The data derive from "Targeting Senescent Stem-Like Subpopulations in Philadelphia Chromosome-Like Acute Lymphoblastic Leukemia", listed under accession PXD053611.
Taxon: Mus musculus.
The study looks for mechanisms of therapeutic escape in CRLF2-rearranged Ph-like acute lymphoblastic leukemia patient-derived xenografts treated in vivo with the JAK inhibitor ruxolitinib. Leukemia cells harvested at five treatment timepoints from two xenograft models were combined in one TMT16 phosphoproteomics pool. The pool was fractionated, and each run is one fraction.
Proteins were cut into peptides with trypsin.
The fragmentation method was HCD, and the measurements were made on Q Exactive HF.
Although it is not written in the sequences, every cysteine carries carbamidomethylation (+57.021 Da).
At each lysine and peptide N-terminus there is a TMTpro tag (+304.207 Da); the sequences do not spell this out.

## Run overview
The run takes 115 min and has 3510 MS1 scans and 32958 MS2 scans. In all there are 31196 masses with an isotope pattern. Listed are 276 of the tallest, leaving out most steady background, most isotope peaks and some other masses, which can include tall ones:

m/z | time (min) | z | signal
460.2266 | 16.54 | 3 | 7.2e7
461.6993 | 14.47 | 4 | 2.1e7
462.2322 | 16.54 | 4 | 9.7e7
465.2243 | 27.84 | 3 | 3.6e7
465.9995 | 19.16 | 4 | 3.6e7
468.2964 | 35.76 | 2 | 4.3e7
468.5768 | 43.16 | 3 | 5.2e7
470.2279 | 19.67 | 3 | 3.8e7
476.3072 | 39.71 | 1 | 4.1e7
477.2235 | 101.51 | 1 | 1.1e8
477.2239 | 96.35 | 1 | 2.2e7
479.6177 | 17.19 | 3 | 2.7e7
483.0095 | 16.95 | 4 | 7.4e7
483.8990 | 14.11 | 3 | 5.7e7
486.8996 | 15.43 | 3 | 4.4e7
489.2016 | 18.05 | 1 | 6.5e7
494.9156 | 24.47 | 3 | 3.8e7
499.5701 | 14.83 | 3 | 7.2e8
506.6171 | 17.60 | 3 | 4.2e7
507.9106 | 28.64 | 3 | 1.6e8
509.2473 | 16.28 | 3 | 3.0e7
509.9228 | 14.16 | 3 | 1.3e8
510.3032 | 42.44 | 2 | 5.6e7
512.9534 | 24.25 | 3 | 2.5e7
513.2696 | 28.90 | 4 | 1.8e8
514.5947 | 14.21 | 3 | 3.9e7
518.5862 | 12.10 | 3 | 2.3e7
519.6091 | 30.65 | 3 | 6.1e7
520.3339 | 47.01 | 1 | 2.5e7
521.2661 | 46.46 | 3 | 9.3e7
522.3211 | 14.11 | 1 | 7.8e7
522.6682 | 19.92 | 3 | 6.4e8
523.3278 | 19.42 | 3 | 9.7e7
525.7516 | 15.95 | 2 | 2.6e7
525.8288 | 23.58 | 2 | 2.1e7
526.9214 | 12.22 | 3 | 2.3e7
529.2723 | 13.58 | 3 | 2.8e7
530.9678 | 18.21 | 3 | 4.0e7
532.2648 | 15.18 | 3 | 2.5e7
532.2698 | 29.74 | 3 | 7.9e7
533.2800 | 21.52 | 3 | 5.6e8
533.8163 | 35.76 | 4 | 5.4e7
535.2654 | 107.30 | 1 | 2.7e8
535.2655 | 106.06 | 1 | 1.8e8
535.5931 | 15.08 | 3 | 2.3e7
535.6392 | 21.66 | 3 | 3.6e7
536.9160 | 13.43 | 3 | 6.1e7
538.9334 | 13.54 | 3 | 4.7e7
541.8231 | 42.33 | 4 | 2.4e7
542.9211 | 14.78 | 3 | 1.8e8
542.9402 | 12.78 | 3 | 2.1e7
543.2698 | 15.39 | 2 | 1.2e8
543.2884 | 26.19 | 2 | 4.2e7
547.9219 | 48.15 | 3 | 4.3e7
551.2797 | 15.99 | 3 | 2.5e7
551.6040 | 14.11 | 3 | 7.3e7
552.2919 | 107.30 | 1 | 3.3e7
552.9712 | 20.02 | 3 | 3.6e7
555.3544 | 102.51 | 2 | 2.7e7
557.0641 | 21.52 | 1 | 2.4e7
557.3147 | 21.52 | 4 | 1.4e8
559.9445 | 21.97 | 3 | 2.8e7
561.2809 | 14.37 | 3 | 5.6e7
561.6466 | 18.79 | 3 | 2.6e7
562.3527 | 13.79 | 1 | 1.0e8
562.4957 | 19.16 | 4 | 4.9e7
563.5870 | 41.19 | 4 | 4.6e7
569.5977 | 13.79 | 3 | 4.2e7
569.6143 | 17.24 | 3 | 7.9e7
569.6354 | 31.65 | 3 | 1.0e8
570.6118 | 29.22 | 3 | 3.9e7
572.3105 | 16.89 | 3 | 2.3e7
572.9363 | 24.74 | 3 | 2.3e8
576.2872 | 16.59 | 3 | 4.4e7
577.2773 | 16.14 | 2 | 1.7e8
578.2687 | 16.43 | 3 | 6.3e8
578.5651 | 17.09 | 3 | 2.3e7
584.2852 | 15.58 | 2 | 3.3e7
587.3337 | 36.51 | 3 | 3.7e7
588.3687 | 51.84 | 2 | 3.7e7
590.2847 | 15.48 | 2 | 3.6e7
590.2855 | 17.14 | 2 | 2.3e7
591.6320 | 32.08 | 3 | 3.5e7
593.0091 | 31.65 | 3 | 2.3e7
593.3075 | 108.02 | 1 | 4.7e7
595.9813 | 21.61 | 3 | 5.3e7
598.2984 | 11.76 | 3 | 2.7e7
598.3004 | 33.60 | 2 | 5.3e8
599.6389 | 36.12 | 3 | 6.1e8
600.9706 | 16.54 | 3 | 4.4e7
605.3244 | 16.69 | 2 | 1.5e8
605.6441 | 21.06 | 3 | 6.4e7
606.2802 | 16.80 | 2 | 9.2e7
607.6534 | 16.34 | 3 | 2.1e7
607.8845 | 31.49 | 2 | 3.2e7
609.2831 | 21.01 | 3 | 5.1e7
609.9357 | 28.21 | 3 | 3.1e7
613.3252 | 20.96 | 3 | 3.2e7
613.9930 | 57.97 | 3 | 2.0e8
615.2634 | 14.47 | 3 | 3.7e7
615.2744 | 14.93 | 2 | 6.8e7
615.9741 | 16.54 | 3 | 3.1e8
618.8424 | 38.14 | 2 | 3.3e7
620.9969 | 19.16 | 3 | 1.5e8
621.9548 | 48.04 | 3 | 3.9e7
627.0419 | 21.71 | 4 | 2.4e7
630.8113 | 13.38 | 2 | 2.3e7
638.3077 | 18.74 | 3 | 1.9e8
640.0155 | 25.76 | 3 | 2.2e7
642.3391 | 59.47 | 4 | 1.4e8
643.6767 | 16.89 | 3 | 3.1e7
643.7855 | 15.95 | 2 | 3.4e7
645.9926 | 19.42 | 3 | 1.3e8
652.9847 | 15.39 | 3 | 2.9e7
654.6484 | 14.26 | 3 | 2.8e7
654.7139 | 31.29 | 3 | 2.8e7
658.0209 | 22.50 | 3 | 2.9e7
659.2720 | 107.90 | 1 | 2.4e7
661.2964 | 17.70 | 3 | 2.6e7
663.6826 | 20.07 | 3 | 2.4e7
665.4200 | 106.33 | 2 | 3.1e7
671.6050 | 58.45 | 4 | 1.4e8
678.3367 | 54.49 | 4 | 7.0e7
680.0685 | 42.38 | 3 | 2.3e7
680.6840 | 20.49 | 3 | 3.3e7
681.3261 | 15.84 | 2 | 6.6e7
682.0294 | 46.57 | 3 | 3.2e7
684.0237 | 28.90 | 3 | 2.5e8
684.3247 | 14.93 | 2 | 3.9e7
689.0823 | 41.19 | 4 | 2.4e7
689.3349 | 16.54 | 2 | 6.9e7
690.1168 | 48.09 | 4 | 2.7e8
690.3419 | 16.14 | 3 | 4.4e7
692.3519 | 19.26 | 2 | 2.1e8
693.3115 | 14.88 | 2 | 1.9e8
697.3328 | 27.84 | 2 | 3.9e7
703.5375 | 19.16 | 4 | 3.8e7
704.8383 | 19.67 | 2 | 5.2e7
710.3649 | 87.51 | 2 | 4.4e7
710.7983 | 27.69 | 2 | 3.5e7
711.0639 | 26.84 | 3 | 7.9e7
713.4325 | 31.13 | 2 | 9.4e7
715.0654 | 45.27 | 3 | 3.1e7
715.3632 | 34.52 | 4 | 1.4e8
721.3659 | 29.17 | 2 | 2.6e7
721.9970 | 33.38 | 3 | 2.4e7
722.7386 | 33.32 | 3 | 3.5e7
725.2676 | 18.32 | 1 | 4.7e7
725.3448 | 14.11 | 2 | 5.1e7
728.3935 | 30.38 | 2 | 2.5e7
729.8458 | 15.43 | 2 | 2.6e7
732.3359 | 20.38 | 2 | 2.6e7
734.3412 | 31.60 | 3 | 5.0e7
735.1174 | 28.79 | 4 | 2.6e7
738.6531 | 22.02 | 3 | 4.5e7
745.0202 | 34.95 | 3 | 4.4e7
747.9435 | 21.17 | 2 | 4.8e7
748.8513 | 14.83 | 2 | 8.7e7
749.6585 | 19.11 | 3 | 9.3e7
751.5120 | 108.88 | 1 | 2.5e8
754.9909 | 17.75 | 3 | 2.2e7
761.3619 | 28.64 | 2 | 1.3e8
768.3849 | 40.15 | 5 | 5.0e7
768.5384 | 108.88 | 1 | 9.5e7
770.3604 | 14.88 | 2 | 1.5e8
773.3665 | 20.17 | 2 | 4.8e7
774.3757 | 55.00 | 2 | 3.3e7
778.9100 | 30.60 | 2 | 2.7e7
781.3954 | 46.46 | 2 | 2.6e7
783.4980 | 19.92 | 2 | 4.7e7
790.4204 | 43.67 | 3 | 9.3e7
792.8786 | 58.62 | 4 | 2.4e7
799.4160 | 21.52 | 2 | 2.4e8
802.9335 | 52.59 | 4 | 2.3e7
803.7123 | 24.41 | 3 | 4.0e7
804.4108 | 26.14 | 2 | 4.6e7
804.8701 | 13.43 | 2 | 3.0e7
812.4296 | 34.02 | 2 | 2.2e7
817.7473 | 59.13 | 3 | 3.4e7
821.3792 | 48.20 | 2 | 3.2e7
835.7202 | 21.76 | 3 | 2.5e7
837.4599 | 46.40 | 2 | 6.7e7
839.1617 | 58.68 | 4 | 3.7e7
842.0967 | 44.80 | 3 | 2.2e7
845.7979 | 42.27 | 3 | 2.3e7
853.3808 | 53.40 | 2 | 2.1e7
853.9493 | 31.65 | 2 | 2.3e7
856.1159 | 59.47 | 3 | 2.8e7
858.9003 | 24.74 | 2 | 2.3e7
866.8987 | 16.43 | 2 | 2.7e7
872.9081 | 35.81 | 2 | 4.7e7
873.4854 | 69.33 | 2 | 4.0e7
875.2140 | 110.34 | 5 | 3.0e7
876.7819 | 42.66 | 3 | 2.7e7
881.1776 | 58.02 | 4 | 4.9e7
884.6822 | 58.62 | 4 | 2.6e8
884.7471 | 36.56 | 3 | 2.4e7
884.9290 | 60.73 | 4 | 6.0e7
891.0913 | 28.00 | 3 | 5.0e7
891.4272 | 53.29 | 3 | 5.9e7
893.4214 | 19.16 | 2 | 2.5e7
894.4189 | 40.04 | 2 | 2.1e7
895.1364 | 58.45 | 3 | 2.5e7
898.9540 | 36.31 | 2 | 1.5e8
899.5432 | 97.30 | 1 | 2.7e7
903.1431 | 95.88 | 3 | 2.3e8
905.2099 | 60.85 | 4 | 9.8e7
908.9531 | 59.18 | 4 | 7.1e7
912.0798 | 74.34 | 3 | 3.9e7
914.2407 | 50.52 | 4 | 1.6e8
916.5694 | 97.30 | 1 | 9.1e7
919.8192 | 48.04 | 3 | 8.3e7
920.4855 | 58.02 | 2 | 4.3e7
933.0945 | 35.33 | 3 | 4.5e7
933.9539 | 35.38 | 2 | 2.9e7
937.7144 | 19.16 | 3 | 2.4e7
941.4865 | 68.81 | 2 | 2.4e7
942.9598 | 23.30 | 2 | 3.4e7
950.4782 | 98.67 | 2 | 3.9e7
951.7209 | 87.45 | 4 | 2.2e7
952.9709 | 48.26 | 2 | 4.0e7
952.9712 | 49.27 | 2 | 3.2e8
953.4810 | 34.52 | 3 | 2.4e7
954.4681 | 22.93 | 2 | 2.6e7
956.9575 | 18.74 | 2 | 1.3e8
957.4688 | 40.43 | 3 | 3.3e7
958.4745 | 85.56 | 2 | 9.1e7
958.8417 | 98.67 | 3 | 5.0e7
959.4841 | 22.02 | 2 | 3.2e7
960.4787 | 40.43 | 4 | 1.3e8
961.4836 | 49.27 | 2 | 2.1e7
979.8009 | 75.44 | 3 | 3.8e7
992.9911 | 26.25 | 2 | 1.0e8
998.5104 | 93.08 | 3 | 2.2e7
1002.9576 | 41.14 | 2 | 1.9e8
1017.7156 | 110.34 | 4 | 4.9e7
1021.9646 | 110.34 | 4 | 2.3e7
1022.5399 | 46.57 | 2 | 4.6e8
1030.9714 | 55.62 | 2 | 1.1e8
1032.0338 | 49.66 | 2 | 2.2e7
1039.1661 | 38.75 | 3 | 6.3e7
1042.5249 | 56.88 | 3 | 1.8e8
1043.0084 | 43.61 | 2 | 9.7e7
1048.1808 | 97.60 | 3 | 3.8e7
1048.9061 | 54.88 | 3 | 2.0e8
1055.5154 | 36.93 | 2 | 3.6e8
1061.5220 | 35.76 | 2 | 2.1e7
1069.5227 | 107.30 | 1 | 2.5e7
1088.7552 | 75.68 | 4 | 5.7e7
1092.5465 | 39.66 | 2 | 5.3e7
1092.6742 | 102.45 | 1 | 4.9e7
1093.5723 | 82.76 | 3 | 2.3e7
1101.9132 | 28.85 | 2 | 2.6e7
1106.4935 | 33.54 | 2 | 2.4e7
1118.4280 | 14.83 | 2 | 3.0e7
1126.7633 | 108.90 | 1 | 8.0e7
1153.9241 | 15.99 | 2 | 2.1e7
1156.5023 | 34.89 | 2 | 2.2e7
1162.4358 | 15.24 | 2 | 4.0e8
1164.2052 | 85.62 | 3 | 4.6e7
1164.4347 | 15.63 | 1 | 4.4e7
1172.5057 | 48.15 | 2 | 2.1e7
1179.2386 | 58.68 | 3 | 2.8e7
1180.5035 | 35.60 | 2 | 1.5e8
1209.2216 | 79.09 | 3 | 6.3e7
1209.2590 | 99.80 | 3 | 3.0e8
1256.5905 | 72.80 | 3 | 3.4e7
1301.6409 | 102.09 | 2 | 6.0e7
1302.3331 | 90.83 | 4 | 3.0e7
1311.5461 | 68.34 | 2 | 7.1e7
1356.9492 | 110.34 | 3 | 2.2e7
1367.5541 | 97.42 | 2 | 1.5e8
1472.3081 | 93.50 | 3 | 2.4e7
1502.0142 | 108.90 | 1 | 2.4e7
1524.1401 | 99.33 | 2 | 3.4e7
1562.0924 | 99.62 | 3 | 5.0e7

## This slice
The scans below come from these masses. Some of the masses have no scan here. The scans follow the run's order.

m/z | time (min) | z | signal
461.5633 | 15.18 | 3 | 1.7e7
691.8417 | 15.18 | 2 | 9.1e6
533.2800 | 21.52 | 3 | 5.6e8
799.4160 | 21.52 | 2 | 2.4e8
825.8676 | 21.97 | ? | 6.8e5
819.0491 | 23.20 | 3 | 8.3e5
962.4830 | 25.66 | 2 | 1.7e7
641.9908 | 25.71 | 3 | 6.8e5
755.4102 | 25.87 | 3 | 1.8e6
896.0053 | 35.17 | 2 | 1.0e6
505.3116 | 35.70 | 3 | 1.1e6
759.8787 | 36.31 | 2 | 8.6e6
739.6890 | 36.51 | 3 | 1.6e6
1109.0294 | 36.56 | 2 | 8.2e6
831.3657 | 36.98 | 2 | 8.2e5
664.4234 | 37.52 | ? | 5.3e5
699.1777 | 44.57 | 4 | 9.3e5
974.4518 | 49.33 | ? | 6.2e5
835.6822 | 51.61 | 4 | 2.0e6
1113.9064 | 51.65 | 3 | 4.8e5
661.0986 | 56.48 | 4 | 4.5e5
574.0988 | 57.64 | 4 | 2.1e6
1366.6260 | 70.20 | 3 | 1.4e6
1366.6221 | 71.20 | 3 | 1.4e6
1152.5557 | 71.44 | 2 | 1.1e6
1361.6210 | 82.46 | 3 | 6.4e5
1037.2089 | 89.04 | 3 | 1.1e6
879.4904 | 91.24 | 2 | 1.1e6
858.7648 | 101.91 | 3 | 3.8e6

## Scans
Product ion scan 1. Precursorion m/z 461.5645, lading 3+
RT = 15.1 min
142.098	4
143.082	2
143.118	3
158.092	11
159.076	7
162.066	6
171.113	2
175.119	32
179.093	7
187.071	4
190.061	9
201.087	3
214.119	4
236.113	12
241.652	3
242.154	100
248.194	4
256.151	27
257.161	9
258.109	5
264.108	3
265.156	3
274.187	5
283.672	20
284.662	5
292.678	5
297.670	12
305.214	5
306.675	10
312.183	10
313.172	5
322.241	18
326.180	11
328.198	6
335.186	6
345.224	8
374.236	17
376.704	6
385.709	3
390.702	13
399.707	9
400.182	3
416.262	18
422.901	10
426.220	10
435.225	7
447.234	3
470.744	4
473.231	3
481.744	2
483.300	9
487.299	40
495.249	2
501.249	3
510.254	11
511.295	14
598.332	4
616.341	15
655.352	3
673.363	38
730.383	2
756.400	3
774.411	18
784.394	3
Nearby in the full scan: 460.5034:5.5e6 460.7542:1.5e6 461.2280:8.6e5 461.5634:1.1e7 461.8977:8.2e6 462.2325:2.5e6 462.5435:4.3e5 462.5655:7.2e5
First choice: S[Phospho]HTGEAAAVR
Certainty: 0.99
Interpreted peaks:
| m/z | ion |
|---|---|
| 143.082 | int AA |
| 143.118 | int AV-CO |
| 158.092 | y1-NH3 |
| 159.076 | int TG |
| 171.113 | int AV |
| 175.119 | y1 |
| 187.071 | int GE |
| 201.087 | int EA |
| 214.119 | int AAA |
| 256.151 | b2-H3PO4++ |
| 257.161 | y2-NH3 |
| 258.109 | int GEA |
| 274.187 | y2 |
| 305.214 | tag ion |
| 306.675 | b3-H3PO4++ |
| 328.198 | y3-NH3 |
| 335.186 | b4-H3PO4++ |
| 345.224 | y3 |
| 399.707 | b5-H3PO4++ |
| 416.262 | y4 |
| 435.225 | b6-H3PO4++ |
| 447.234 | y9-H2O++ |
| 470.744 | b7-H3PO4++ |
| 487.299 | y5 |
| 511.295 | b2-H3PO4 |
| 598.332 | y6-H2O |
| 616.341 | y6 |
| 655.352 | y7-H2O |
| 673.363 | y7 |
| 756.400 | y8-H2O |
| 774.411 | y8 |

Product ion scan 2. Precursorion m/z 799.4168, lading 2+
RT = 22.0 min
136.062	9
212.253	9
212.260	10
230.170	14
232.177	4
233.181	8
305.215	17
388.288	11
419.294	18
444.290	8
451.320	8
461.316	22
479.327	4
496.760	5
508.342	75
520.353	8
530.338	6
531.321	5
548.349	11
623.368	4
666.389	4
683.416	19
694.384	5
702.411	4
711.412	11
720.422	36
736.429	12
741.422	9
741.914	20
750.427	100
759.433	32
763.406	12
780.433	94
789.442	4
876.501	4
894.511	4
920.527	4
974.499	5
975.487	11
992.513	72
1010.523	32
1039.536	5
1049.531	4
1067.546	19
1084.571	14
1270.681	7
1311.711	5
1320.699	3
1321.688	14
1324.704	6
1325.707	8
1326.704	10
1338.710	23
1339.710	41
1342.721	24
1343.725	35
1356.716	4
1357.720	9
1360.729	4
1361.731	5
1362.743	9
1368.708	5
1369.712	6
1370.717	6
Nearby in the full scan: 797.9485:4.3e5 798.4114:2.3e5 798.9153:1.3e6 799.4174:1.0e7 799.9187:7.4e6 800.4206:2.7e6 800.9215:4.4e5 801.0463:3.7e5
First choice: RSYS[Phospho]PDGK
Certainty: 0.99
Interpreted peaks:
| m/z | ion |
|---|---|
| 305.215 | tag ion |
| 451.320 | y1 |
| 461.316 | b1 |
| 496.760 | b6-H3PO4++ |
| 508.342 | y2 |
| 520.353 | a2 |
| 530.338 | b2-H2O |
| 531.321 | b2-NH3 |
| 548.349 | b2 |
| 623.368 | y3 |
| 683.416 | a3 |
| 694.384 | b3-NH3 |
| 702.411 | y4-H2O |
| 711.412 | b3 |
| 720.422 | y4 |
| 750.427 | p-H3PO4++ |
| 780.433 | b4-H3PO4 |
| 789.442 | y5-H3PO4 |
| 992.513 | b6-H3PO4 |
| 1039.536 | y7-H3PO4 |
| 1049.531 | b7-H3PO4 |

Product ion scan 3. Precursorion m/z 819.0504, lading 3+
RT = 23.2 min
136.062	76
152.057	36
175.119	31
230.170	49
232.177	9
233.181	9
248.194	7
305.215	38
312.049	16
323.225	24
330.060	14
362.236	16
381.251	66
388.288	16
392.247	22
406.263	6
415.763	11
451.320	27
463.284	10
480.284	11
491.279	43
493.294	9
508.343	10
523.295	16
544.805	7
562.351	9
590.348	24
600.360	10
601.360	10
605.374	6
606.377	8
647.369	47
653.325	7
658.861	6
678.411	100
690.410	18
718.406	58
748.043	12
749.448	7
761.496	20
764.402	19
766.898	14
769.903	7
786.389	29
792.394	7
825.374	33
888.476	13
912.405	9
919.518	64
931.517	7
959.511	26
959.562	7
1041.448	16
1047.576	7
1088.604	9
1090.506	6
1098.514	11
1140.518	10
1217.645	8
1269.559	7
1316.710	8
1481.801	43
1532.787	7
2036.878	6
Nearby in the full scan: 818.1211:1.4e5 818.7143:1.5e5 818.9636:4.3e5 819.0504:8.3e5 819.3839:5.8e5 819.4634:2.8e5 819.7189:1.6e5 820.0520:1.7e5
First choice: STCGDSEVEEES[Phospho]PGKR
Certainty: 0.99
Interpreted peaks:
| m/z | ion |
|---|---|
| 175.119 | y1 |
| 305.215 | tag ion |
| 381.251 | y4++ |
| 392.247 | b1 |
| 415.763 | y5-H3PO4++ |
| 480.284 | y6-H3PO4++ |
| 493.294 | b2 |
| 544.805 | y7-H3PO4++ |
| 653.325 | b3 |
| 658.861 | y9-H3PO4++ |
| 761.496 | y4 |
| 766.898 | y11-H3PO4++ |
| 786.389 | p-H3PO4+++ |
| 825.374 | b5 |
| 912.405 | b6 |
| 959.562 | y6-H3PO4 |
| 1041.448 | b7 |
| 1088.604 | y7-H3PO4 |
| 1140.518 | b8 |
| 1217.645 | y8-H3PO4 |
| 1269.559 | b9 |
| 1316.710 | y9-H3PO4 |
| 1532.787 | y11-H3PO4 |

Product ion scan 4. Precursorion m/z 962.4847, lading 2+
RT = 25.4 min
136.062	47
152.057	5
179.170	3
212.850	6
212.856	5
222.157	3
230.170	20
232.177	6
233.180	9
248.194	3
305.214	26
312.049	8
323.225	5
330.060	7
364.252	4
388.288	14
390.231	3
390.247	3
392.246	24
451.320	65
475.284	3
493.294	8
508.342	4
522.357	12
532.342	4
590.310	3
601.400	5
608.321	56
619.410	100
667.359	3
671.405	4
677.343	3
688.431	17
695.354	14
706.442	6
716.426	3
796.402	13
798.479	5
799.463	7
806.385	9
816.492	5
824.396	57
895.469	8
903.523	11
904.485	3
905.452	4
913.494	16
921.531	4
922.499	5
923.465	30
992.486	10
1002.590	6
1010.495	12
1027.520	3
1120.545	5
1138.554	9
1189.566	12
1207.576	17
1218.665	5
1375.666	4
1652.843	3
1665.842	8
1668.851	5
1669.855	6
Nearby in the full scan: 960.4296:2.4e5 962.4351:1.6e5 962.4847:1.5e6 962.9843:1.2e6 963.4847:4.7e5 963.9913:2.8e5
First choice: STDSEVSQS[Phospho]PAK
Certainty: 0.99
Interpreted peaks:
| m/z | ion |
|---|---|
| 305.214 | tag ion |
| 364.252 | a1 |
| 392.246 | b1 |
| 451.320 | y1 |
| 475.284 | b2-H2O |
| 493.294 | b2 |
| 522.357 | y2 |
| 590.310 | b3-H2O |
| 601.400 | y3-H2O |
| 608.321 | b3 |
| 619.410 | y3 |
| 667.359 | a4 |
| 677.343 | b4-H2O |
| 688.431 | y4-H3PO4 |
| 695.354 | b4 |
| 796.402 | a5 |
| 806.385 | b5-H2O |
| 816.492 | y5-H3PO4 |
| 824.396 | b5 |
| 895.469 | a6 |
| 903.523 | y6-H3PO4 |
| 905.452 | b6-H2O |
| 913.494 | p-H3PO4++ |
| 923.465 | b6 |
| 992.486 | b7-H2O |
| 1002.590 | y7-H3PO4 |
| 1010.495 | b7 |
| 1120.545 | b8-H2O |
| 1138.554 | b8 |
| 1207.576 | b9-H3PO4 |
| 1218.665 | y9-H3PO4 |
| 1375.666 | b11-H3PO4 |

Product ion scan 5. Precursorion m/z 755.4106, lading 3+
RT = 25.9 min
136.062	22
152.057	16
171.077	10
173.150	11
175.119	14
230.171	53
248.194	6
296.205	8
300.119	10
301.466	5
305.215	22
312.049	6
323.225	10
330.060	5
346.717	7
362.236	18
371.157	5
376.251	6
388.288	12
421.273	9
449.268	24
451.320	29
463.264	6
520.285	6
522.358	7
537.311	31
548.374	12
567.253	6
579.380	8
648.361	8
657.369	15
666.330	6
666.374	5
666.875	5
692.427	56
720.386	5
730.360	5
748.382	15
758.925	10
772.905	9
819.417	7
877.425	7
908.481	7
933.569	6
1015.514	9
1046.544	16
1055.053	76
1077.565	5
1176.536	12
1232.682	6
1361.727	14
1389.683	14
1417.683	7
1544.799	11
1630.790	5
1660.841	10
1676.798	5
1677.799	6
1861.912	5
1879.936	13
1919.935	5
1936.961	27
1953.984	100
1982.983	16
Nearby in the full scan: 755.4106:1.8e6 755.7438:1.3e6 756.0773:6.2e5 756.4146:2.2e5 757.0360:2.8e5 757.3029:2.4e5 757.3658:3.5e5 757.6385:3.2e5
First choice: GSP[Oxidation]GEAGRP[Oxidation]GEAGLP[Oxidation]GAK
Certainty: 0.70
Interpreted peaks:
| m/z | ion |
|---|---|
| 300.119 | int P[Oxidation]GE |
| 305.215 | tag ion |
| 346.717 | y4++ |
| 362.236 | b1 |
| 371.157 | int P[Oxidation]GEA |
| 421.273 | a2 |
| 449.268 | b2 |
| 451.320 | y1 |
| 522.358 | y2 |
| 579.380 | y3 |
| 666.330 | b11++ |
| 692.427 | y4 |
| 720.386 | a5 |
| 730.360 | b13++ |
| 748.382 | b5 |
| 758.925 | y13++ |
| 819.417 | b6 |
| 908.481 | y16++ |
| 933.569 | y7 |
| 1015.514 | b8-NH3 |
| 1232.682 | y10 |

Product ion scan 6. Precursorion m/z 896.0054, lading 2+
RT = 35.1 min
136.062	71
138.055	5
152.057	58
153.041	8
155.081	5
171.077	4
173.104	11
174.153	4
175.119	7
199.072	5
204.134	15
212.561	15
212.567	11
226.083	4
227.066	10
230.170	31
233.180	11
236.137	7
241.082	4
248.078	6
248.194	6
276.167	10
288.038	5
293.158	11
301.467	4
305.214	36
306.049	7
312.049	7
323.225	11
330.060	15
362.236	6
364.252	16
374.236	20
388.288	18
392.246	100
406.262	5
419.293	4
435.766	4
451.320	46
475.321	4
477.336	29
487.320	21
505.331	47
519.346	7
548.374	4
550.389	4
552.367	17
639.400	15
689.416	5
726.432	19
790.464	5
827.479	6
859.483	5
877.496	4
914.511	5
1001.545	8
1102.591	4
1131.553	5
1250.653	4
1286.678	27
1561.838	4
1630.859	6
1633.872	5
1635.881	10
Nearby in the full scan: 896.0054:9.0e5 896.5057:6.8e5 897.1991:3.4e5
First choice: SLPSTSSTSSTK
Certainty: 0.99
Interpreted peaks:
| m/z | ion |
|---|---|
| 305.214 | tag ion |
| 364.252 | a1 |
| 392.246 | b1 |
| 451.320 | y1 |
| 477.336 | a2 |
| 487.320 | b2-H2O |
| 505.331 | b2 |
| 552.367 | y2 |
| 639.400 | y3 |
| 689.416 | b4 |
| 726.432 | y4 |
| 790.464 | b5 |
| 827.479 | y5 |
| 859.483 | b6-H2O |
| 877.496 | b6 |
| 914.511 | y6 |
| 1001.545 | y7 |
| 1102.591 | y8 |
| 1286.678 | y10 |

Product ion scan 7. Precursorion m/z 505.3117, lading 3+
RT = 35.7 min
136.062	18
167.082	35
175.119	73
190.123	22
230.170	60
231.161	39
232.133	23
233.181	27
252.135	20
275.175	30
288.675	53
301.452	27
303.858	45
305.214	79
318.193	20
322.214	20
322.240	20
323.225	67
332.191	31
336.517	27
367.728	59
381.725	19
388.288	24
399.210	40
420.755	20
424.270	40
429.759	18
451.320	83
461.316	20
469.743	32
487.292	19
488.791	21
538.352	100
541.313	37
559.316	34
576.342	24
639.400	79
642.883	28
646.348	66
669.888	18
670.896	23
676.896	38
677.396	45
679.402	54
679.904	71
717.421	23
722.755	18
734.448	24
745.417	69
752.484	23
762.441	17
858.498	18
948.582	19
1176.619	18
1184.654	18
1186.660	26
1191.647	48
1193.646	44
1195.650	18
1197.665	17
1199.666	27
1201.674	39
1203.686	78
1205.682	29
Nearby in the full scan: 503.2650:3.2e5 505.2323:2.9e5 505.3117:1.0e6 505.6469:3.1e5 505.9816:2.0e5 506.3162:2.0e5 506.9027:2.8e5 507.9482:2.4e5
First choice: RDSVLTSK
Certainty: 0.99
Interpreted peaks:
| m/z | ion |
|---|---|
| 231.161 | b1++ |
| 288.675 | b2++ |
| 305.214 | tag ion |
| 332.191 | b3++ |
| 381.725 | b4++ |
| 451.320 | y1 |
| 461.316 | b1 |
| 488.791 | b6++ |
| 538.352 | y2 |
| 559.316 | b2-NH3 |
| 576.342 | b2 |
| 639.400 | y3 |
| 646.348 | b3-NH3 |
| 734.448 | a4 |
| 745.417 | b4-NH3 |
| 752.484 | y4 |
| 762.441 | b4 |
| 858.498 | b5-NH3 |

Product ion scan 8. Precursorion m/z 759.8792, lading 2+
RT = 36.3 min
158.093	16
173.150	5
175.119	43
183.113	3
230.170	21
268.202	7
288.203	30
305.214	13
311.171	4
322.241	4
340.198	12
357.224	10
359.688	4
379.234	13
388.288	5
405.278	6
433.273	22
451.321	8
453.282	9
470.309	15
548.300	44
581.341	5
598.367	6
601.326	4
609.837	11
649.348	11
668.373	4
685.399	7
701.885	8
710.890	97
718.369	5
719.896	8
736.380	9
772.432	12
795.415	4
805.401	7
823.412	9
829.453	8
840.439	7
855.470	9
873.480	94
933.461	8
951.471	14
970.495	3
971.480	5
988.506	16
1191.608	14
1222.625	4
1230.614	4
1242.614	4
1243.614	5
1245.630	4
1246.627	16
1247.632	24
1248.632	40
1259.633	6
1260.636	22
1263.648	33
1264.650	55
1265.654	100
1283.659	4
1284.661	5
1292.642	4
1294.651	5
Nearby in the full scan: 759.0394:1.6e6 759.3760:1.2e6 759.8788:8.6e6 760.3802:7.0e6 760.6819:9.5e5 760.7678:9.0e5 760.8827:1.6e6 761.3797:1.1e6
First choice: QDTSSQLS[Phospho]LR
Certainty: 0.99
Interpreted peaks:
| m/z | ion |
|---|---|
| 158.093 | y1-NH3 |
| 175.119 | y1 |
| 288.203 | y2 |
| 305.214 | tag ion |
| 357.224 | y3-H3PO4 |
| 405.278 | a1 |
| 433.273 | b1 |
| 470.309 | y4-H3PO4 |
| 548.300 | b2 |
| 598.367 | y5-H3PO4 |
| 649.348 | b3 |
| 685.399 | y6-H3PO4 |
| 710.890 | p-H3PO4++ |
| 718.369 | b4-H2O |
| 736.380 | b4 |
| 772.432 | y7-H3PO4 |
| 795.415 | a5 |
| 805.401 | b5-H2O |
| 823.412 | b5 |
| 873.480 | y8-H3PO4 |
| 933.461 | b6-H2O |
| 951.471 | b6 |
| 988.506 | y9-H3PO4 |

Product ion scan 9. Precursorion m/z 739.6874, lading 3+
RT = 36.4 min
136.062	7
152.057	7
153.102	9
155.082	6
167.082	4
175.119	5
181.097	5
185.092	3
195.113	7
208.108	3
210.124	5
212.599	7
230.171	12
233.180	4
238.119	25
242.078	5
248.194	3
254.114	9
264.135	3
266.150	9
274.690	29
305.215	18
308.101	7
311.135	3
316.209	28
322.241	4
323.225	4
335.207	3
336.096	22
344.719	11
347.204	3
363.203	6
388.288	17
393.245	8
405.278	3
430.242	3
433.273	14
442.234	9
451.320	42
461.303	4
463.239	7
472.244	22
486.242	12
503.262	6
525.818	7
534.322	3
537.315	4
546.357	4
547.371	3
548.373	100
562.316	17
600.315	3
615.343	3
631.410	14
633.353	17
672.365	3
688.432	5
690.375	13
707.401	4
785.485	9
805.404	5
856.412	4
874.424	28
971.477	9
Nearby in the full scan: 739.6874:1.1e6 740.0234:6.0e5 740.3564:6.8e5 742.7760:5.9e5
First choice: QEAGDS[Phospho]PPPAPGT[Phospho]PK
Certainty: 0.99
Interpreted peaks:
| m/z | ion |
|---|---|
| 155.082 | int PG |
| 195.113 | int PP |
| 266.150 | int PPA |
| 274.690 | y2++ |
| 305.215 | tag ion |
| 316.209 | y3-H3PO4++ |
| 336.096 | int PGT[Phospho] |
| 344.719 | y4-H3PO4++ |
| 363.203 | int PPPA |
| 393.245 | y5-H3PO4++ |
| 405.278 | a1 |
| 433.273 | b1 |
| 442.234 | y5++ |
| 451.320 | y1 |
| 525.818 | y8-H3PO4++ |
| 534.322 | a2 |
| 548.373 | y2 |
| 562.316 | b2 |
| 615.343 | b3-H2O |
| 631.410 | y3-H3PO4 |
| 633.353 | b3 |
| 672.365 | b4-H2O |
| 688.432 | y4-H3PO4 |
| 690.375 | b4 |
| 785.485 | y5-H3PO4 |
| 805.404 | b5 |
| 874.424 | b6-H3PO4 |
| 971.477 | b7-H3PO4 |

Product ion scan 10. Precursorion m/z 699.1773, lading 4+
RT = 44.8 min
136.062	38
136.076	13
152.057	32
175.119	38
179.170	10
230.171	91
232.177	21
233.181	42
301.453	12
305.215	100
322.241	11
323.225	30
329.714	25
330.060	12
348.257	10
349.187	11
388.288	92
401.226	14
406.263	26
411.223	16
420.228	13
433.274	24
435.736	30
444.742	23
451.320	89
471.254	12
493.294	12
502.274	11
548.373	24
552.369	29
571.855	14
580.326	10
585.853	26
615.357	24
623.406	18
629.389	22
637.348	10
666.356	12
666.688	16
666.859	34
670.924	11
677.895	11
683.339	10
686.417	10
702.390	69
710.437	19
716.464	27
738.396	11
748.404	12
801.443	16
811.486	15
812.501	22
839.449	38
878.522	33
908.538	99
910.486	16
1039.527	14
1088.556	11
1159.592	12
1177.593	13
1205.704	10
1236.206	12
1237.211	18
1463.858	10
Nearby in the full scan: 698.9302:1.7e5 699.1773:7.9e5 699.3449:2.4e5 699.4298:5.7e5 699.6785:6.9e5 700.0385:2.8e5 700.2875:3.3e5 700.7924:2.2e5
First choice: no peptide assigned

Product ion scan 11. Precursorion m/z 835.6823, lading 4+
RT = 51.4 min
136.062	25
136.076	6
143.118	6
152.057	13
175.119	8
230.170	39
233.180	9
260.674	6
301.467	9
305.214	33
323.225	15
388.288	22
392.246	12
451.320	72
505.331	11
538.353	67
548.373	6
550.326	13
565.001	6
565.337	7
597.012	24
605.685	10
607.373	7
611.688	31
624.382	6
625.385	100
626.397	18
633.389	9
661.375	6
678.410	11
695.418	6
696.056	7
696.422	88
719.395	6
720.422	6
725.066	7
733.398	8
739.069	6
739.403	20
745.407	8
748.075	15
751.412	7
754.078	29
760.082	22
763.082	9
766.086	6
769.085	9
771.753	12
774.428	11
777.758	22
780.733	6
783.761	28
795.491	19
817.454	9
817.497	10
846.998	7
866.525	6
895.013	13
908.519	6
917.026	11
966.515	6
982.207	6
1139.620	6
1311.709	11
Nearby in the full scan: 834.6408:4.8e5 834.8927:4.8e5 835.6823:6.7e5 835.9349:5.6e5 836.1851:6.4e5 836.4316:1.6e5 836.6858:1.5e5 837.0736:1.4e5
First choice: SIQSVKTS[Phospho]RDAS[Phospho]PSSSSAVASSK
Certainty: 0.60
Next best: SIQSVKT[Phospho]SRDAS[Phospho]PSSSSAVASSK (prob. 0.25)
Localization is not certain.
Interpreted peaks, assuming the first:
| m/z | ion |
|---|---|
| 260.674 | y2-H2O++ |
| 305.214 | tag ion |
| 392.246 | b1 |
| 451.320 | y1 |
| 505.331 | b2 |
| 538.353 | y2 |
| 607.373 | y3-H2O |
| 625.385 | y3 |
| 626.397 | b6++ |
| 633.389 | b3 |
| 678.410 | y4-H2O |
| 696.422 | y4 |
| 720.422 | b4 |
| 751.412 | b8-H2O++ |
| 795.491 | y5 |
| 846.998 | b10-H3PO4++ |
| 866.525 | y6 |
| 1311.709 | y11 |

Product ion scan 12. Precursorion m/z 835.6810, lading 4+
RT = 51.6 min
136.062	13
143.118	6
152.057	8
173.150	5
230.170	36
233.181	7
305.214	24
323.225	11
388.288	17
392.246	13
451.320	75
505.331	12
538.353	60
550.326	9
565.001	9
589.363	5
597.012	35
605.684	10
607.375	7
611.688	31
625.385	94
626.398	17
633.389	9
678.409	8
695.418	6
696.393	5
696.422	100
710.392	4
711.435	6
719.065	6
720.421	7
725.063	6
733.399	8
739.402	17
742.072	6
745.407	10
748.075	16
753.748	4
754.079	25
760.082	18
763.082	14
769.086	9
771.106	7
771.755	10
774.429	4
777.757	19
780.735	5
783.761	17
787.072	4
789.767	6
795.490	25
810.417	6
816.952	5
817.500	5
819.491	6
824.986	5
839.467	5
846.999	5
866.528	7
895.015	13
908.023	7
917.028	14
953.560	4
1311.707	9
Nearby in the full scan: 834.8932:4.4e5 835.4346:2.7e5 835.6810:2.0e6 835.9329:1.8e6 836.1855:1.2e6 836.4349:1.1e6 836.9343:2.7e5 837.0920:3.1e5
First choice: SIQSVKTS[Phospho]RDAS[Phospho]PSSSSAVASSK
Certainty: 0.70
Next best: SIQSVKT[Phospho]SRDAS[Phospho]PSSSSAVASSK (prob. 0.20)
Localization is not certain.
Interpreted peaks, assuming the first:
| m/z | ion |
|---|---|
| 305.214 | tag ion |
| 392.246 | b1 |
| 451.320 | y1 |
| 505.331 | b2 |
| 538.353 | y2 |
| 607.375 | y3-H2O |
| 625.385 | y3 |
| 626.398 | b6++ |
| 633.389 | b3 |
| 678.409 | y4-H2O |
| 696.422 | y4 |
| 711.435 | b8-H3PO4++ |
| 720.421 | b4 |
| 795.490 | y5 |
| 819.491 | b5 |
| 846.999 | b10-H3PO4++ |
| 866.528 | y6 |
| 953.560 | y7 |
| 1311.707 | y11 |

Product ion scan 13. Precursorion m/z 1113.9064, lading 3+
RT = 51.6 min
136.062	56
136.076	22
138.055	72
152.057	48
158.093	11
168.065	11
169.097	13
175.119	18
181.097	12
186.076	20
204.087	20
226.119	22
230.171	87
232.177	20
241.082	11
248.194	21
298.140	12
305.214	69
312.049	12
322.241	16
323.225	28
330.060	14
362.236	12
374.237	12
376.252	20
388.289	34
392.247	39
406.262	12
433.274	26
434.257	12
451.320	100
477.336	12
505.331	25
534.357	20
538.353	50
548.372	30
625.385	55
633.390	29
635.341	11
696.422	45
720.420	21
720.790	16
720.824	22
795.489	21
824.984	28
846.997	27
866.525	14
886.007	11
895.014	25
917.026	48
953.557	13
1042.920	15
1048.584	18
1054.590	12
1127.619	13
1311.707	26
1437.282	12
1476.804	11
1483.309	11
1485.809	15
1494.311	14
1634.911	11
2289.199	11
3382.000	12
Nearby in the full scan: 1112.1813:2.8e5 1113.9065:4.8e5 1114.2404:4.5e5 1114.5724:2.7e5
First choice: SIQSVKTS[Phospho]RDAS[Phospho]PSSSSAVASSK
Certainty: 0.55
Next best: SIQSVKT[Phospho]SRDAS[Phospho]PSSSSAVASSK (prob. 0.40)
Localization is not certain.
Interpreted peaks, assuming the first:
| m/z | ion |
|---|---|
| 305.214 | tag ion |
| 392.247 | b1 |
| 451.320 | y1 |
| 477.336 | a2 |
| 505.331 | b2 |
| 538.353 | y2 |
| 625.385 | y3 |
| 633.390 | b3 |
| 696.422 | y4 |
| 720.420 | b4 |
| 795.489 | y5 |
| 846.997 | b10-H3PO4++ |
| 866.525 | y6 |
| 953.557 | y7 |
| 1127.619 | y9 |
| 1311.707 | y11 |

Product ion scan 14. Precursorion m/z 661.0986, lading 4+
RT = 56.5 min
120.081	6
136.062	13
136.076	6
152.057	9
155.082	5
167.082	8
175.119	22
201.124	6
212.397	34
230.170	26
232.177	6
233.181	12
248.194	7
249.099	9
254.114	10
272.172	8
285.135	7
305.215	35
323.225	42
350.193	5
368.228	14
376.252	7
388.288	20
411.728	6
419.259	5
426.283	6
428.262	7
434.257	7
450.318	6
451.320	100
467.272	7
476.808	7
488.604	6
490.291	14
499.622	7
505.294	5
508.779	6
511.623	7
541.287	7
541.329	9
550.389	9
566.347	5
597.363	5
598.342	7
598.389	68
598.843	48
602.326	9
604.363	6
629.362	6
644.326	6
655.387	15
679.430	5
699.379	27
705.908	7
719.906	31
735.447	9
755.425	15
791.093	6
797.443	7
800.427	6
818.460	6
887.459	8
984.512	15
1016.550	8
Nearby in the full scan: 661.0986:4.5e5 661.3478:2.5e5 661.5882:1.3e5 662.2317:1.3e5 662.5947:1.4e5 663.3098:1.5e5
First choice: NKTEDLEATS[Phospho]EHFK
Certainty: 0.60
Next best: NKTEDLEAT[Phospho]SEHFK (prob. 0.40)
Localization is not certain.
Interpreted peaks, assuming the first:
| m/z | ion |
|---|---|
| 120.081 | imm. F |
| 305.215 | tag ion |
| 368.228 | y3++ |
| 419.259 | b1 |
| 426.283 | b2++ |
| 451.320 | y1 |
| 476.808 | b3++ |
| 541.329 | b4++ |
| 598.389 | y2 |
| 598.843 | b5++ |
| 655.387 | b6++ |
| 719.906 | b7++ |
| 735.447 | y3 |
| 755.425 | b8++ |
| 797.443 | b9-NH3++ |

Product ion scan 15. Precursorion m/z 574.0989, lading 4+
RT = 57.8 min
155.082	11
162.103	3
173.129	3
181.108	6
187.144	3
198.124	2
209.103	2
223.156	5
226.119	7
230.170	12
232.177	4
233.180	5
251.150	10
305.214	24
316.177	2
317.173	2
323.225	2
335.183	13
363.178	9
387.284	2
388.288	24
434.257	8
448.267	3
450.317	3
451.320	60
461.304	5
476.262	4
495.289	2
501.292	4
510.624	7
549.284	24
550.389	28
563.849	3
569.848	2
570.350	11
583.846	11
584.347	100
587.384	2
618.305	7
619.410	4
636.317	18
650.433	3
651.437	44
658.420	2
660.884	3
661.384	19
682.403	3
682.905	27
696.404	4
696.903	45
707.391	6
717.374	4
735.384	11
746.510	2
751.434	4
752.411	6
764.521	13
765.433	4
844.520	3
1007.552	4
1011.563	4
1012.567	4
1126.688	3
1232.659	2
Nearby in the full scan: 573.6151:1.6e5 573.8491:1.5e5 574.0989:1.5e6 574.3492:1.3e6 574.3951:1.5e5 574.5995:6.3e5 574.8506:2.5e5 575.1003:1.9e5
First choice: EDSVKPGAHLTVK
Certainty: 0.99
Interpreted peaks:
| m/z | ion |
|---|---|
| 155.082 | int PG |
| 181.108 | int AH-CO |
| 209.103 | int AH |
| 223.156 | int HL-CO |
| 226.119 | int PGA |
| 251.150 | int HL |
| 305.214 | tag ion |
| 363.178 | int PGAH |
| 434.257 | b1 |
| 451.320 | y1 |
| 476.262 | int PGAHL |
| 510.624 | b9+++ |
| 549.284 | b2 |
| 550.389 | y2 |
| 563.849 | y8++ |
| 584.347 | b5++ |
| 587.384 | int KPG |
| 618.305 | b3-H2O |
| 619.410 | int SVK |
| 636.317 | b3 |
| 651.437 | y3 |
| 658.420 | int KPGA |
| 661.384 | b7++ |
| 696.903 | b8++ |
| 707.391 | a4 |
| 717.374 | b4-H2O |
| 735.384 | b4 |
| 746.510 | y4-H2O |
| 764.521 | y4 |
| 765.433 | b9++ |
| 1126.688 | y8 |

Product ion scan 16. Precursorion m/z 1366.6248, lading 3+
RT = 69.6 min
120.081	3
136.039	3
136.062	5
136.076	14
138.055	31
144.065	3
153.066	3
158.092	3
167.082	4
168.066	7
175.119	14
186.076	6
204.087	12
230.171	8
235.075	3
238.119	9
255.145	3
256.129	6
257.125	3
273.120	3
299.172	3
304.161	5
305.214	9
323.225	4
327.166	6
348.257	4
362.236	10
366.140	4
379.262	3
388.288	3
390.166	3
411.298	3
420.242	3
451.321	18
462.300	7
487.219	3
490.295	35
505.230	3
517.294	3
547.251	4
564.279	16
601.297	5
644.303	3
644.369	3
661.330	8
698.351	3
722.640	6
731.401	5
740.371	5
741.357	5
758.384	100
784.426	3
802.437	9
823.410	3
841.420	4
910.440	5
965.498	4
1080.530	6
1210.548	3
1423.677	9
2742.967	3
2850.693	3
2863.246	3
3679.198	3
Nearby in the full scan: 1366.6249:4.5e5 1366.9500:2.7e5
First choice: GQPGSAYDGTGQPSAAYLSM[Oxidation]SQGAVANANST[Phospho]PPPYER
Certainty: 0.75
Interpreted peaks:
| m/z | ion |
|---|---|
| 136.076 | imm. Y |
| 158.092 | y1-NH3 |
| 175.119 | y1 |
| 235.075 | int SM[Oxidation] |
| 238.119 | int PSA-H2O |
| 256.129 | int PSA |
| 257.125 | int QGA |
| 273.120 | int SQG |
| 299.172 | int GAVA |
| 304.161 | y2 |
| 305.214 | tag ion |
| 327.166 | int PSAA |
| 362.236 | b1 |
| 390.166 | int PYE |
| 462.300 | a2 |
| 487.219 | int PPYE |
| 490.295 | b2 |
| 547.251 | y4-NH3 |
| 564.279 | y4 |
| 644.303 | y5-NH3 |
| 644.369 | b4 |
| 661.330 | y5 |
| 731.401 | b5 |
| 740.371 | y6-H2O |
| 741.357 | y6-NH3 |
| 758.384 | y6 |
| 784.426 | b6-H2O |
| 802.437 | b6 |
| 841.420 | y7-H3PO4 |
| 965.498 | b7 |
| 1080.530 | b8 |
| 1423.677 | b12 |

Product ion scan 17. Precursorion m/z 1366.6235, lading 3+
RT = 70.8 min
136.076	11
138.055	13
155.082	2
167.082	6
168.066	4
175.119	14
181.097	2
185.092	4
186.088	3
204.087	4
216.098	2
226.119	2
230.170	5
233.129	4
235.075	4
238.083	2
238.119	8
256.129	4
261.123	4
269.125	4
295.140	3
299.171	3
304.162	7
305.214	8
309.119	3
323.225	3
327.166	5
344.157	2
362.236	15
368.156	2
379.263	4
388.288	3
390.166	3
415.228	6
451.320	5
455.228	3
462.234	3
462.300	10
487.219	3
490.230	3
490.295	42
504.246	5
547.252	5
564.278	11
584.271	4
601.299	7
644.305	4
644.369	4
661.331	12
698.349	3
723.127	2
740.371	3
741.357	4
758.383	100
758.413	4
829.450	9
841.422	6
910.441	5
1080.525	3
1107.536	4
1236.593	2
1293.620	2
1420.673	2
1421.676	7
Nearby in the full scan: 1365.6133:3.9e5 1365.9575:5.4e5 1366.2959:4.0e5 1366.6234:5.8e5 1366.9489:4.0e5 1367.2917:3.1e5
First choice: GQPGSAYDGTGQPSAAYLSM[Oxidation]SQGAVANANST[Phospho]PPPYER
Certainty: 0.75
Next best: GQPGSAYDGTGQPSAAYLSM[Oxidation]SQGAVANANS[Phospho]TPPPYER (prob. 0.05)
Localization is not certain.
Interpreted peaks, assuming the first:
| m/z | ion |
|---|---|
| 136.076 | imm. Y |
| 155.082 | int PG |
| 167.082 | int PS-H2O |
| 175.119 | y1 |
| 185.092 | int PS |
| 186.088 | int GQ |
| 216.098 | int SQ |
| 226.119 | int QP |
| 233.129 | int PY-CO |
| 235.075 | int SM[Oxidation] |
| 238.119 | int PSA-H2O |
| 256.129 | int PSA |
| 261.123 | int PY |
| 299.171 | int GAVA |
| 304.162 | y2 |
| 305.214 | tag ion |
| 327.166 | int PSAA |
| 344.157 | int GTGQ |
| 362.236 | b1 |
| 390.166 | int PYE |
| 455.228 | int PPPY |
| 462.300 | a2 |
| 487.219 | int PPYE |
| 490.230 | int PSAAY |
| 490.295 | b2 |
| 547.252 | y4-NH3 |
| 564.278 | y4 |
| 584.271 | int PPPYE |
| 644.305 | y5-NH3 |
| 644.369 | b4 |
| 661.331 | y5 |
| 740.371 | y6-H2O |
| 741.357 | y6-NH3 |
| 758.383 | y6 |
| 841.422 | y7-H3PO4 |
| 1080.525 | b8 |

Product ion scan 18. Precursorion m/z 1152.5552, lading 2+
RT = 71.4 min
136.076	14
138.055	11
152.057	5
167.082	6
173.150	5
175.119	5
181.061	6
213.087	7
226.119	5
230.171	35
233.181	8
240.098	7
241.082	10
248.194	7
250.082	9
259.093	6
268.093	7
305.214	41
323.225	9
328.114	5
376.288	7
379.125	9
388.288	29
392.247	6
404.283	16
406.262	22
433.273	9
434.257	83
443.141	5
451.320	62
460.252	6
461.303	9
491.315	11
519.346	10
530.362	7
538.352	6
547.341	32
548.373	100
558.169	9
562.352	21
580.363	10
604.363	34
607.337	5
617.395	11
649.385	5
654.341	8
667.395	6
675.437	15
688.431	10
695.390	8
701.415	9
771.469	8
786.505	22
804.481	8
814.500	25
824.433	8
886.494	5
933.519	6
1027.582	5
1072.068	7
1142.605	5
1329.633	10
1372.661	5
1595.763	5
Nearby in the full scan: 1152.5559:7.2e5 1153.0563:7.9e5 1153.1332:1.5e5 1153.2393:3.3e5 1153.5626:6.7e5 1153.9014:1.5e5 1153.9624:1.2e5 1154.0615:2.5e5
First choice: ELGPLPDDDDM[Oxidation]AS[Phospho]PK
Certainty: 0.99
Interpreted peaks:
| m/z | ion |
|---|---|
| 213.087 | int PD |
| 305.214 | tag ion |
| 328.114 | int PDD |
| 406.262 | a1 |
| 434.257 | b1 |
| 443.141 | int PDDD |
| 451.320 | y1 |
| 519.346 | a2 |
| 530.362 | y2-H2O |
| 547.341 | b2 |
| 548.373 | y2 |
| 558.169 | int PDDDD |
| 604.363 | b3 |
| 617.395 | y3-H3PO4 |
| 688.431 | y4-H3PO4 |
| 701.415 | b4 |
| 786.505 | a5 |
| 814.500 | b5 |

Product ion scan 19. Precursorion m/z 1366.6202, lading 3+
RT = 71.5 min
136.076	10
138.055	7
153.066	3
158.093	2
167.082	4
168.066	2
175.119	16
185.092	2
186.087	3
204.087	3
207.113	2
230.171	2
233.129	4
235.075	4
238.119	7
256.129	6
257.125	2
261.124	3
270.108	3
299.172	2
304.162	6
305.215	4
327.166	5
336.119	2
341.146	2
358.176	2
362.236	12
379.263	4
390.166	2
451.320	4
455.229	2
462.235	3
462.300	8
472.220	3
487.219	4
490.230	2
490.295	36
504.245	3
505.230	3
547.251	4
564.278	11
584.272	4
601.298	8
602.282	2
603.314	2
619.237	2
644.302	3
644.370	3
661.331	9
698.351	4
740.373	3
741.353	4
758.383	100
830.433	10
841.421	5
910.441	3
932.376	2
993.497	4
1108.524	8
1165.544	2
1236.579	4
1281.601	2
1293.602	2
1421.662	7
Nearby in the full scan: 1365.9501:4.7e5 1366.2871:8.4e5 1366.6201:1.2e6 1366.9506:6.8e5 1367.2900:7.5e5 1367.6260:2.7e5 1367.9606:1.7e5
First choice: GQP[Oxidation]GSAYDGT[Phospho]GQPSAAYLSMSQGAVANANSTPPPYER
Certainty: 0.50
Next best: GQPGSAYDGTGQPSAAYLSM[Oxidation]SQGAVANANST[Phospho]PPPYER (prob. 0.30)
Localization is not certain.
Interpreted peaks, assuming the first:
| m/z | ion |
|---|---|
| 136.076 | imm. Y |
| 158.093 | y1-NH3 |
| 167.082 | int PS-H2O |
| 175.119 | y1 |
| 185.092 | int PS |
| 186.087 | int GQ |
| 233.129 | int PY-CO |
| 238.119 | int PSA-H2O |
| 256.129 | int PSA |
| 257.125 | int QGA |
| 261.124 | int PY |
| 299.172 | int GAVA |
| 304.162 | y2 |
| 305.215 | tag ion |
| 327.166 | int PSAA |
| 336.119 | int YDG |
| 358.176 | int PPY |
| 362.236 | b1 |
| 390.166 | int PYE |
| 455.229 | int PPPY |
| 462.300 | a2 |
| 487.219 | int PPYE |
| 490.230 | int PSAAY |
| 490.295 | b2 |
| 547.251 | y4-NH3 |
| 564.278 | y4 |
| 584.272 | int PPPYE |
| 603.314 | int PSAAYL |
| 644.302 | y5-NH3 |
| 661.331 | y5 |
| 740.373 | y6-H2O |
| 741.353 | y6-NH3 |
| 758.383 | y6 |
| 841.421 | y7-H2O |
| 1236.579 | b10-H3PO4 |
| 1281.601 | y25-NH3++ |
| 1293.602 | b11-H3PO4 |
| 1421.662 | b12-H3PO4 |

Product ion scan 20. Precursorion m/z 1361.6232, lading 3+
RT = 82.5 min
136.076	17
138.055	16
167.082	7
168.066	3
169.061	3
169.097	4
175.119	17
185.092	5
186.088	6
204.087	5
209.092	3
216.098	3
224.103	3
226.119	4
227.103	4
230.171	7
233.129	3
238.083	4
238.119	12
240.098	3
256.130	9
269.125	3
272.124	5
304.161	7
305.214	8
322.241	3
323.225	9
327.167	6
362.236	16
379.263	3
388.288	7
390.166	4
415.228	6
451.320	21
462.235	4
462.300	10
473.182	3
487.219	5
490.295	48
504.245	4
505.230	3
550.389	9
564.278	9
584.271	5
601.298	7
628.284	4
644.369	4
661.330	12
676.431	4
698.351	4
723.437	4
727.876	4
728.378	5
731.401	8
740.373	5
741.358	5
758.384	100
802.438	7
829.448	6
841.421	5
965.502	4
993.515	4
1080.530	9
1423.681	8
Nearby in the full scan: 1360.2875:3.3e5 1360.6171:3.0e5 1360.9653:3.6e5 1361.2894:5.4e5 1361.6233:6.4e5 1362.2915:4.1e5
First choice: GQPGSAYDGTGQPSAAYLSMSQGAVANANST[Phospho]PPPYER at M+1
Certainty: 0.75
Next best: GQPGSAYDGTGQPSAAYLSMSQGAVANANS[Phospho]TPPPYER at M+1 (prob. 0.05)
Localization is not certain.
Interpreted peaks, assuming the first:
| m/z | ion |
|---|---|
| 136.076 | imm. Y |
| 167.082 | int PS-H2O |
| 175.119 | y1 |
| 185.092 | int PS |
| 186.088 | int GQ |
| 216.098 | int SQ |
| 226.119 | int QP |
| 238.119 | int PSA-H2O |
| 256.130 | int PSA |
| 304.161 | y2 |
| 305.214 | tag ion |
| 327.167 | int PSAA |
| 362.236 | b1 |
| 390.166 | int PYE |
| 462.300 | a2 |
| 473.182 | int T[Phospho]PPP |
| 487.219 | int PPYE |
| 490.295 | b2 |
| 564.278 | y4 |
| 584.271 | int PPPYE |
| 644.369 | b4 |
| 661.330 | y5 |
| 731.401 | b5 |
| 740.373 | y6-H2O |
| 741.358 | y6-NH3 |
| 758.384 | y6 |
| 802.438 | b6 |
| 841.421 | y7-H3PO4 |
| 965.502 | b7 |
| 1080.530 | b8 |
| 1423.681 | b12 |

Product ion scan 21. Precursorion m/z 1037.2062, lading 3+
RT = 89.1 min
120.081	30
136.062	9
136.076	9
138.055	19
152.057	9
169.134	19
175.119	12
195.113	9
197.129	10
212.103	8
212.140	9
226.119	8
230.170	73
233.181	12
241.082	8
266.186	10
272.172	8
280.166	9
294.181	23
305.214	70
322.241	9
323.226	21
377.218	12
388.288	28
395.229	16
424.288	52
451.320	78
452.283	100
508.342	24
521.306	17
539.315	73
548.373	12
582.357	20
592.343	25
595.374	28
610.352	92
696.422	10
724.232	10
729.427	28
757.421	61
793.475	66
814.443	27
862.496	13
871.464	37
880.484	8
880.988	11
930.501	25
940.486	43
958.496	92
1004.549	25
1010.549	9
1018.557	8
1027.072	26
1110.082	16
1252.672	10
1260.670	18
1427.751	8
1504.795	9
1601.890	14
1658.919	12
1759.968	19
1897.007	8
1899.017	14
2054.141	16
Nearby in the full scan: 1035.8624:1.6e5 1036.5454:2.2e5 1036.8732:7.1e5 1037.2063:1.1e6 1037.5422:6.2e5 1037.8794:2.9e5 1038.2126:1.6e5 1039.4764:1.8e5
First choice: FSAFGGSPPVTGPGSAS[Phospho]ALRSPTSGK at M+1
Certainty: 0.40
Next best: FSAFGGSPPVTGPGS[Phospho]ASALRSPTSGK at M+1 (prob. 0.30); FSAFGGSPPVTGPGSASALRS[Phospho]PTSGK at M+1 (prob. 0.25)
Localization is not certain.
Interpreted peaks, assuming the first:
| m/z | ion |
|---|---|
| 120.081 | imm. F |
| 169.134 | int PV-CO |
| 195.113 | int PP |
| 197.129 | int PV |
| 212.103 | int GPG |
| 294.181 | int PPV |
| 305.214 | tag ion |
| 395.229 | int PPVT |
| 424.288 | a1 |
| 451.320 | y1 |
| 452.283 | b1 |
| 508.342 | y2 |
| 521.306 | b2-H2O |
| 539.315 | b2 |
| 582.357 | a3 |
| 592.343 | b3-H2O |
| 595.374 | y3 |
| 610.352 | b3 |
| 696.422 | y4 |
| 729.427 | a4 |
| 757.421 | b4 |
| 793.475 | y5 |
| 814.443 | b5 |
| 862.496 | y6-H2O |
| 871.464 | b6 |
| 880.484 | y16-H3PO4++ |
| 880.988 | y16-H3PO4++ iso1 |
| 930.501 | a7 |
| 940.486 | b7-H2O |
| 958.496 | b7 |
| 1027.072 | y19-H3PO4++ |
| 1601.890 | y14-H3PO4 |
| 1658.919 | y15-H3PO4 |
| 1759.968 | y16-H3PO4 |

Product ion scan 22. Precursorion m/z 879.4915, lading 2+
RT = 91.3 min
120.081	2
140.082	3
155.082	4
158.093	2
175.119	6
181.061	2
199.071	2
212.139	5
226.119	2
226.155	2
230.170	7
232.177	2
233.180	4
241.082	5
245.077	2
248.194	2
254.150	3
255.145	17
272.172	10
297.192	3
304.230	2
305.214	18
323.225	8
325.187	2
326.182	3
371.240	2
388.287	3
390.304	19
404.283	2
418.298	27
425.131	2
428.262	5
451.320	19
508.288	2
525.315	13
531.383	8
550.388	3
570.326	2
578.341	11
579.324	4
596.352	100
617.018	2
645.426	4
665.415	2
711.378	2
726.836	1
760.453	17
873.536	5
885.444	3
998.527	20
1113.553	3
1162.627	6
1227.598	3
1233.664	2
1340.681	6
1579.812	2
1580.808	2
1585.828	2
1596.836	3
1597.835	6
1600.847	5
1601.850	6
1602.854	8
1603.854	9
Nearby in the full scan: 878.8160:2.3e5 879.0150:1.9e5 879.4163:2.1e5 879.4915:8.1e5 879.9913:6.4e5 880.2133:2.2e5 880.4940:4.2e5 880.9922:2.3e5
First choice: ILNDLSSDAPGVPR
Certainty: 0.99
Interpreted peaks:
| m/z | ion |
|---|---|
| 155.082 | int PG |
| 158.093 | y1-NH3 |
| 175.119 | y1 |
| 226.119 | int APG |
| 254.150 | int PGV |
| 255.145 | y2-NH3 |
| 272.172 | y2 |
| 305.214 | tag ion |
| 325.187 | int APGV |
| 371.240 | y3 |
| 390.304 | a1 |
| 418.298 | b1 |
| 428.262 | y4 |
| 508.288 | y5-NH3 |
| 525.315 | y5 |
| 531.383 | b2 |
| 579.324 | y6-NH3 |
| 596.352 | y6 |
| 645.426 | b3 |
| 711.378 | y7 |
| 760.453 | b4 |
| 873.536 | b5 |
| 885.444 | y9 |
| 998.527 | y10 |
| 1113.553 | y11 |
| 1162.627 | b8 |
| 1227.598 | y12 |
| 1233.664 | b9 |
| 1340.681 | y13 |

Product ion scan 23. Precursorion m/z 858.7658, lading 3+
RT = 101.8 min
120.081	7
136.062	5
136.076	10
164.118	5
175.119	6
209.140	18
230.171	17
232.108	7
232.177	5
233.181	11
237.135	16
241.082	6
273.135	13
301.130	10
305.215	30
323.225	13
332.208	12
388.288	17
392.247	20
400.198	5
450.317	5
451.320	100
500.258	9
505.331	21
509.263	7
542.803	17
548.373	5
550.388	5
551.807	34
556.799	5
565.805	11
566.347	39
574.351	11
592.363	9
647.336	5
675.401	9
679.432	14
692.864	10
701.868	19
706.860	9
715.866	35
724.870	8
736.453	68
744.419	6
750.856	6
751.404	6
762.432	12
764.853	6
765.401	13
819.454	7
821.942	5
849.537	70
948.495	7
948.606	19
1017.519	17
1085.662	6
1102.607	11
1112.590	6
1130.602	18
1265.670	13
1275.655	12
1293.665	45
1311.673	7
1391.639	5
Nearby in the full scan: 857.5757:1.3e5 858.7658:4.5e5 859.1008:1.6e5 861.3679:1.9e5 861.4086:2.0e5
First choice: SLSTS[Phospho]GES[Phospho]LYHVLGLDK
Certainty: 0.35
Next best: SLST[Phospho]SGES[Phospho]LYHVLGLDK (prob. 0.30); SLSTS[Phospho]GESLY[Phospho]HVLGLDK (prob. 0.15); SLST[Phospho]SGESLY[Phospho]HVLGLDK (prob. 0.10)
Localization is not certain.
Interpreted peaks, assuming the first:
| m/z | ion |
|---|---|
| 136.076 | imm. Y |
| 209.140 | int HV-CO |
| 237.135 | int HV |
| 273.135 | int YH-CO |
| 301.130 | int YH |
| 305.215 | tag ion |
| 392.247 | b1 |
| 400.198 | int YHV |
| 451.320 | y1 |
| 505.331 | b2 |
| 566.347 | y2 |
| 574.351 | b3-H2O |
| 592.363 | b3 |
| 675.401 | b4-H2O |
| 679.432 | y3 |
| 736.453 | y4 |
| 762.432 | b5-H3PO4 |
| 764.853 | b11-H3PO4++ |
| 819.454 | b6-H3PO4 |
| 849.537 | y5 |
| 948.495 | b7-H3PO4 |
| 948.606 | y6 |
| 1085.662 | y7 |
| 1391.639 | b10-H3PO4 |

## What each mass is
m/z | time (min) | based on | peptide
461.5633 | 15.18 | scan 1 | S[Phospho]HTGEAAAVR
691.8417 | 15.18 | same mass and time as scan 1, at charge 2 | S[Phospho]HTGEAAAVR
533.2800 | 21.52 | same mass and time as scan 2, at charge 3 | RSYS[Phospho]PDGK
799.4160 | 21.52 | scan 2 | RSYS[Phospho]PDGK
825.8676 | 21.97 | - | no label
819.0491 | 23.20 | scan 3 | STCGDSEVEEES[Phospho]PGKR
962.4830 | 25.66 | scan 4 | STDSEVSQS[Phospho]PAK
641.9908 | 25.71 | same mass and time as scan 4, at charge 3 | STDSEVSQS[Phospho]PAK
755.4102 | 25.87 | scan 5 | GSP[Oxidation]GEAGRP[Oxidation]GEAGLP[Oxidation]GAK (uncertain)
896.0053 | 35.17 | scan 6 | SLPSTSSTSSTK
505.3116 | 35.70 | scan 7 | RDSVLTSK
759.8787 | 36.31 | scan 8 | QDTSSQLS[Phospho]LR
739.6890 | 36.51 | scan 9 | QEAGDS[Phospho]PPPAPGT[Phospho]PK
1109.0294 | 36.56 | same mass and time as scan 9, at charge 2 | QEAGDS[Phospho]PPPAPGT[Phospho]PK
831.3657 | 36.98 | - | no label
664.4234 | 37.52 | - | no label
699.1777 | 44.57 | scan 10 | no label
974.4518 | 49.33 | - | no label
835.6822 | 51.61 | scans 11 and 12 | SIQSVKTS[Phospho]RDAS[Phospho]PSSSSAVASSK (site uncertain)
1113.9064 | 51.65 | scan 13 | SIQSVKTS[Phospho]RDAS[Phospho]PSSSSAVASSK (site uncertain)
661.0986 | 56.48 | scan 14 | NKTEDLEATS[Phospho]EHFK (site uncertain)
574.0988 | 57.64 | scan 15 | EDSVKPGAHLTVK
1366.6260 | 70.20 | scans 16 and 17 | GQPGSAYDGTGQPSAAYLSM[Oxidation]SQGAVANANST[Phospho]PPPYER (uncertain)
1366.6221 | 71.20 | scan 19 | GQP[Oxidation]GSAYDGT[Phospho]GQPSAAYLSMSQGAVANANSTPPPYER (site uncertain)
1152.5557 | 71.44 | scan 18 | ELGPLPDDDDM[Oxidation]AS[Phospho]PK
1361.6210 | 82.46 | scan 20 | GQPGSAYDGTGQPSAAYLSMSQGAVANANST[Phospho]PPPYER at M+1 (uncertain)
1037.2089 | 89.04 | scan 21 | FSAFGGSPPVTGPGSAS[Phospho]ALRSPTSGK at M+1 (site uncertain)
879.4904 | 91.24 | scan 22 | ILNDLSSDAPGVPR
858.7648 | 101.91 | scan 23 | SLSTS[Phospho]GES[Phospho]LYHVLGLDK (site uncertain)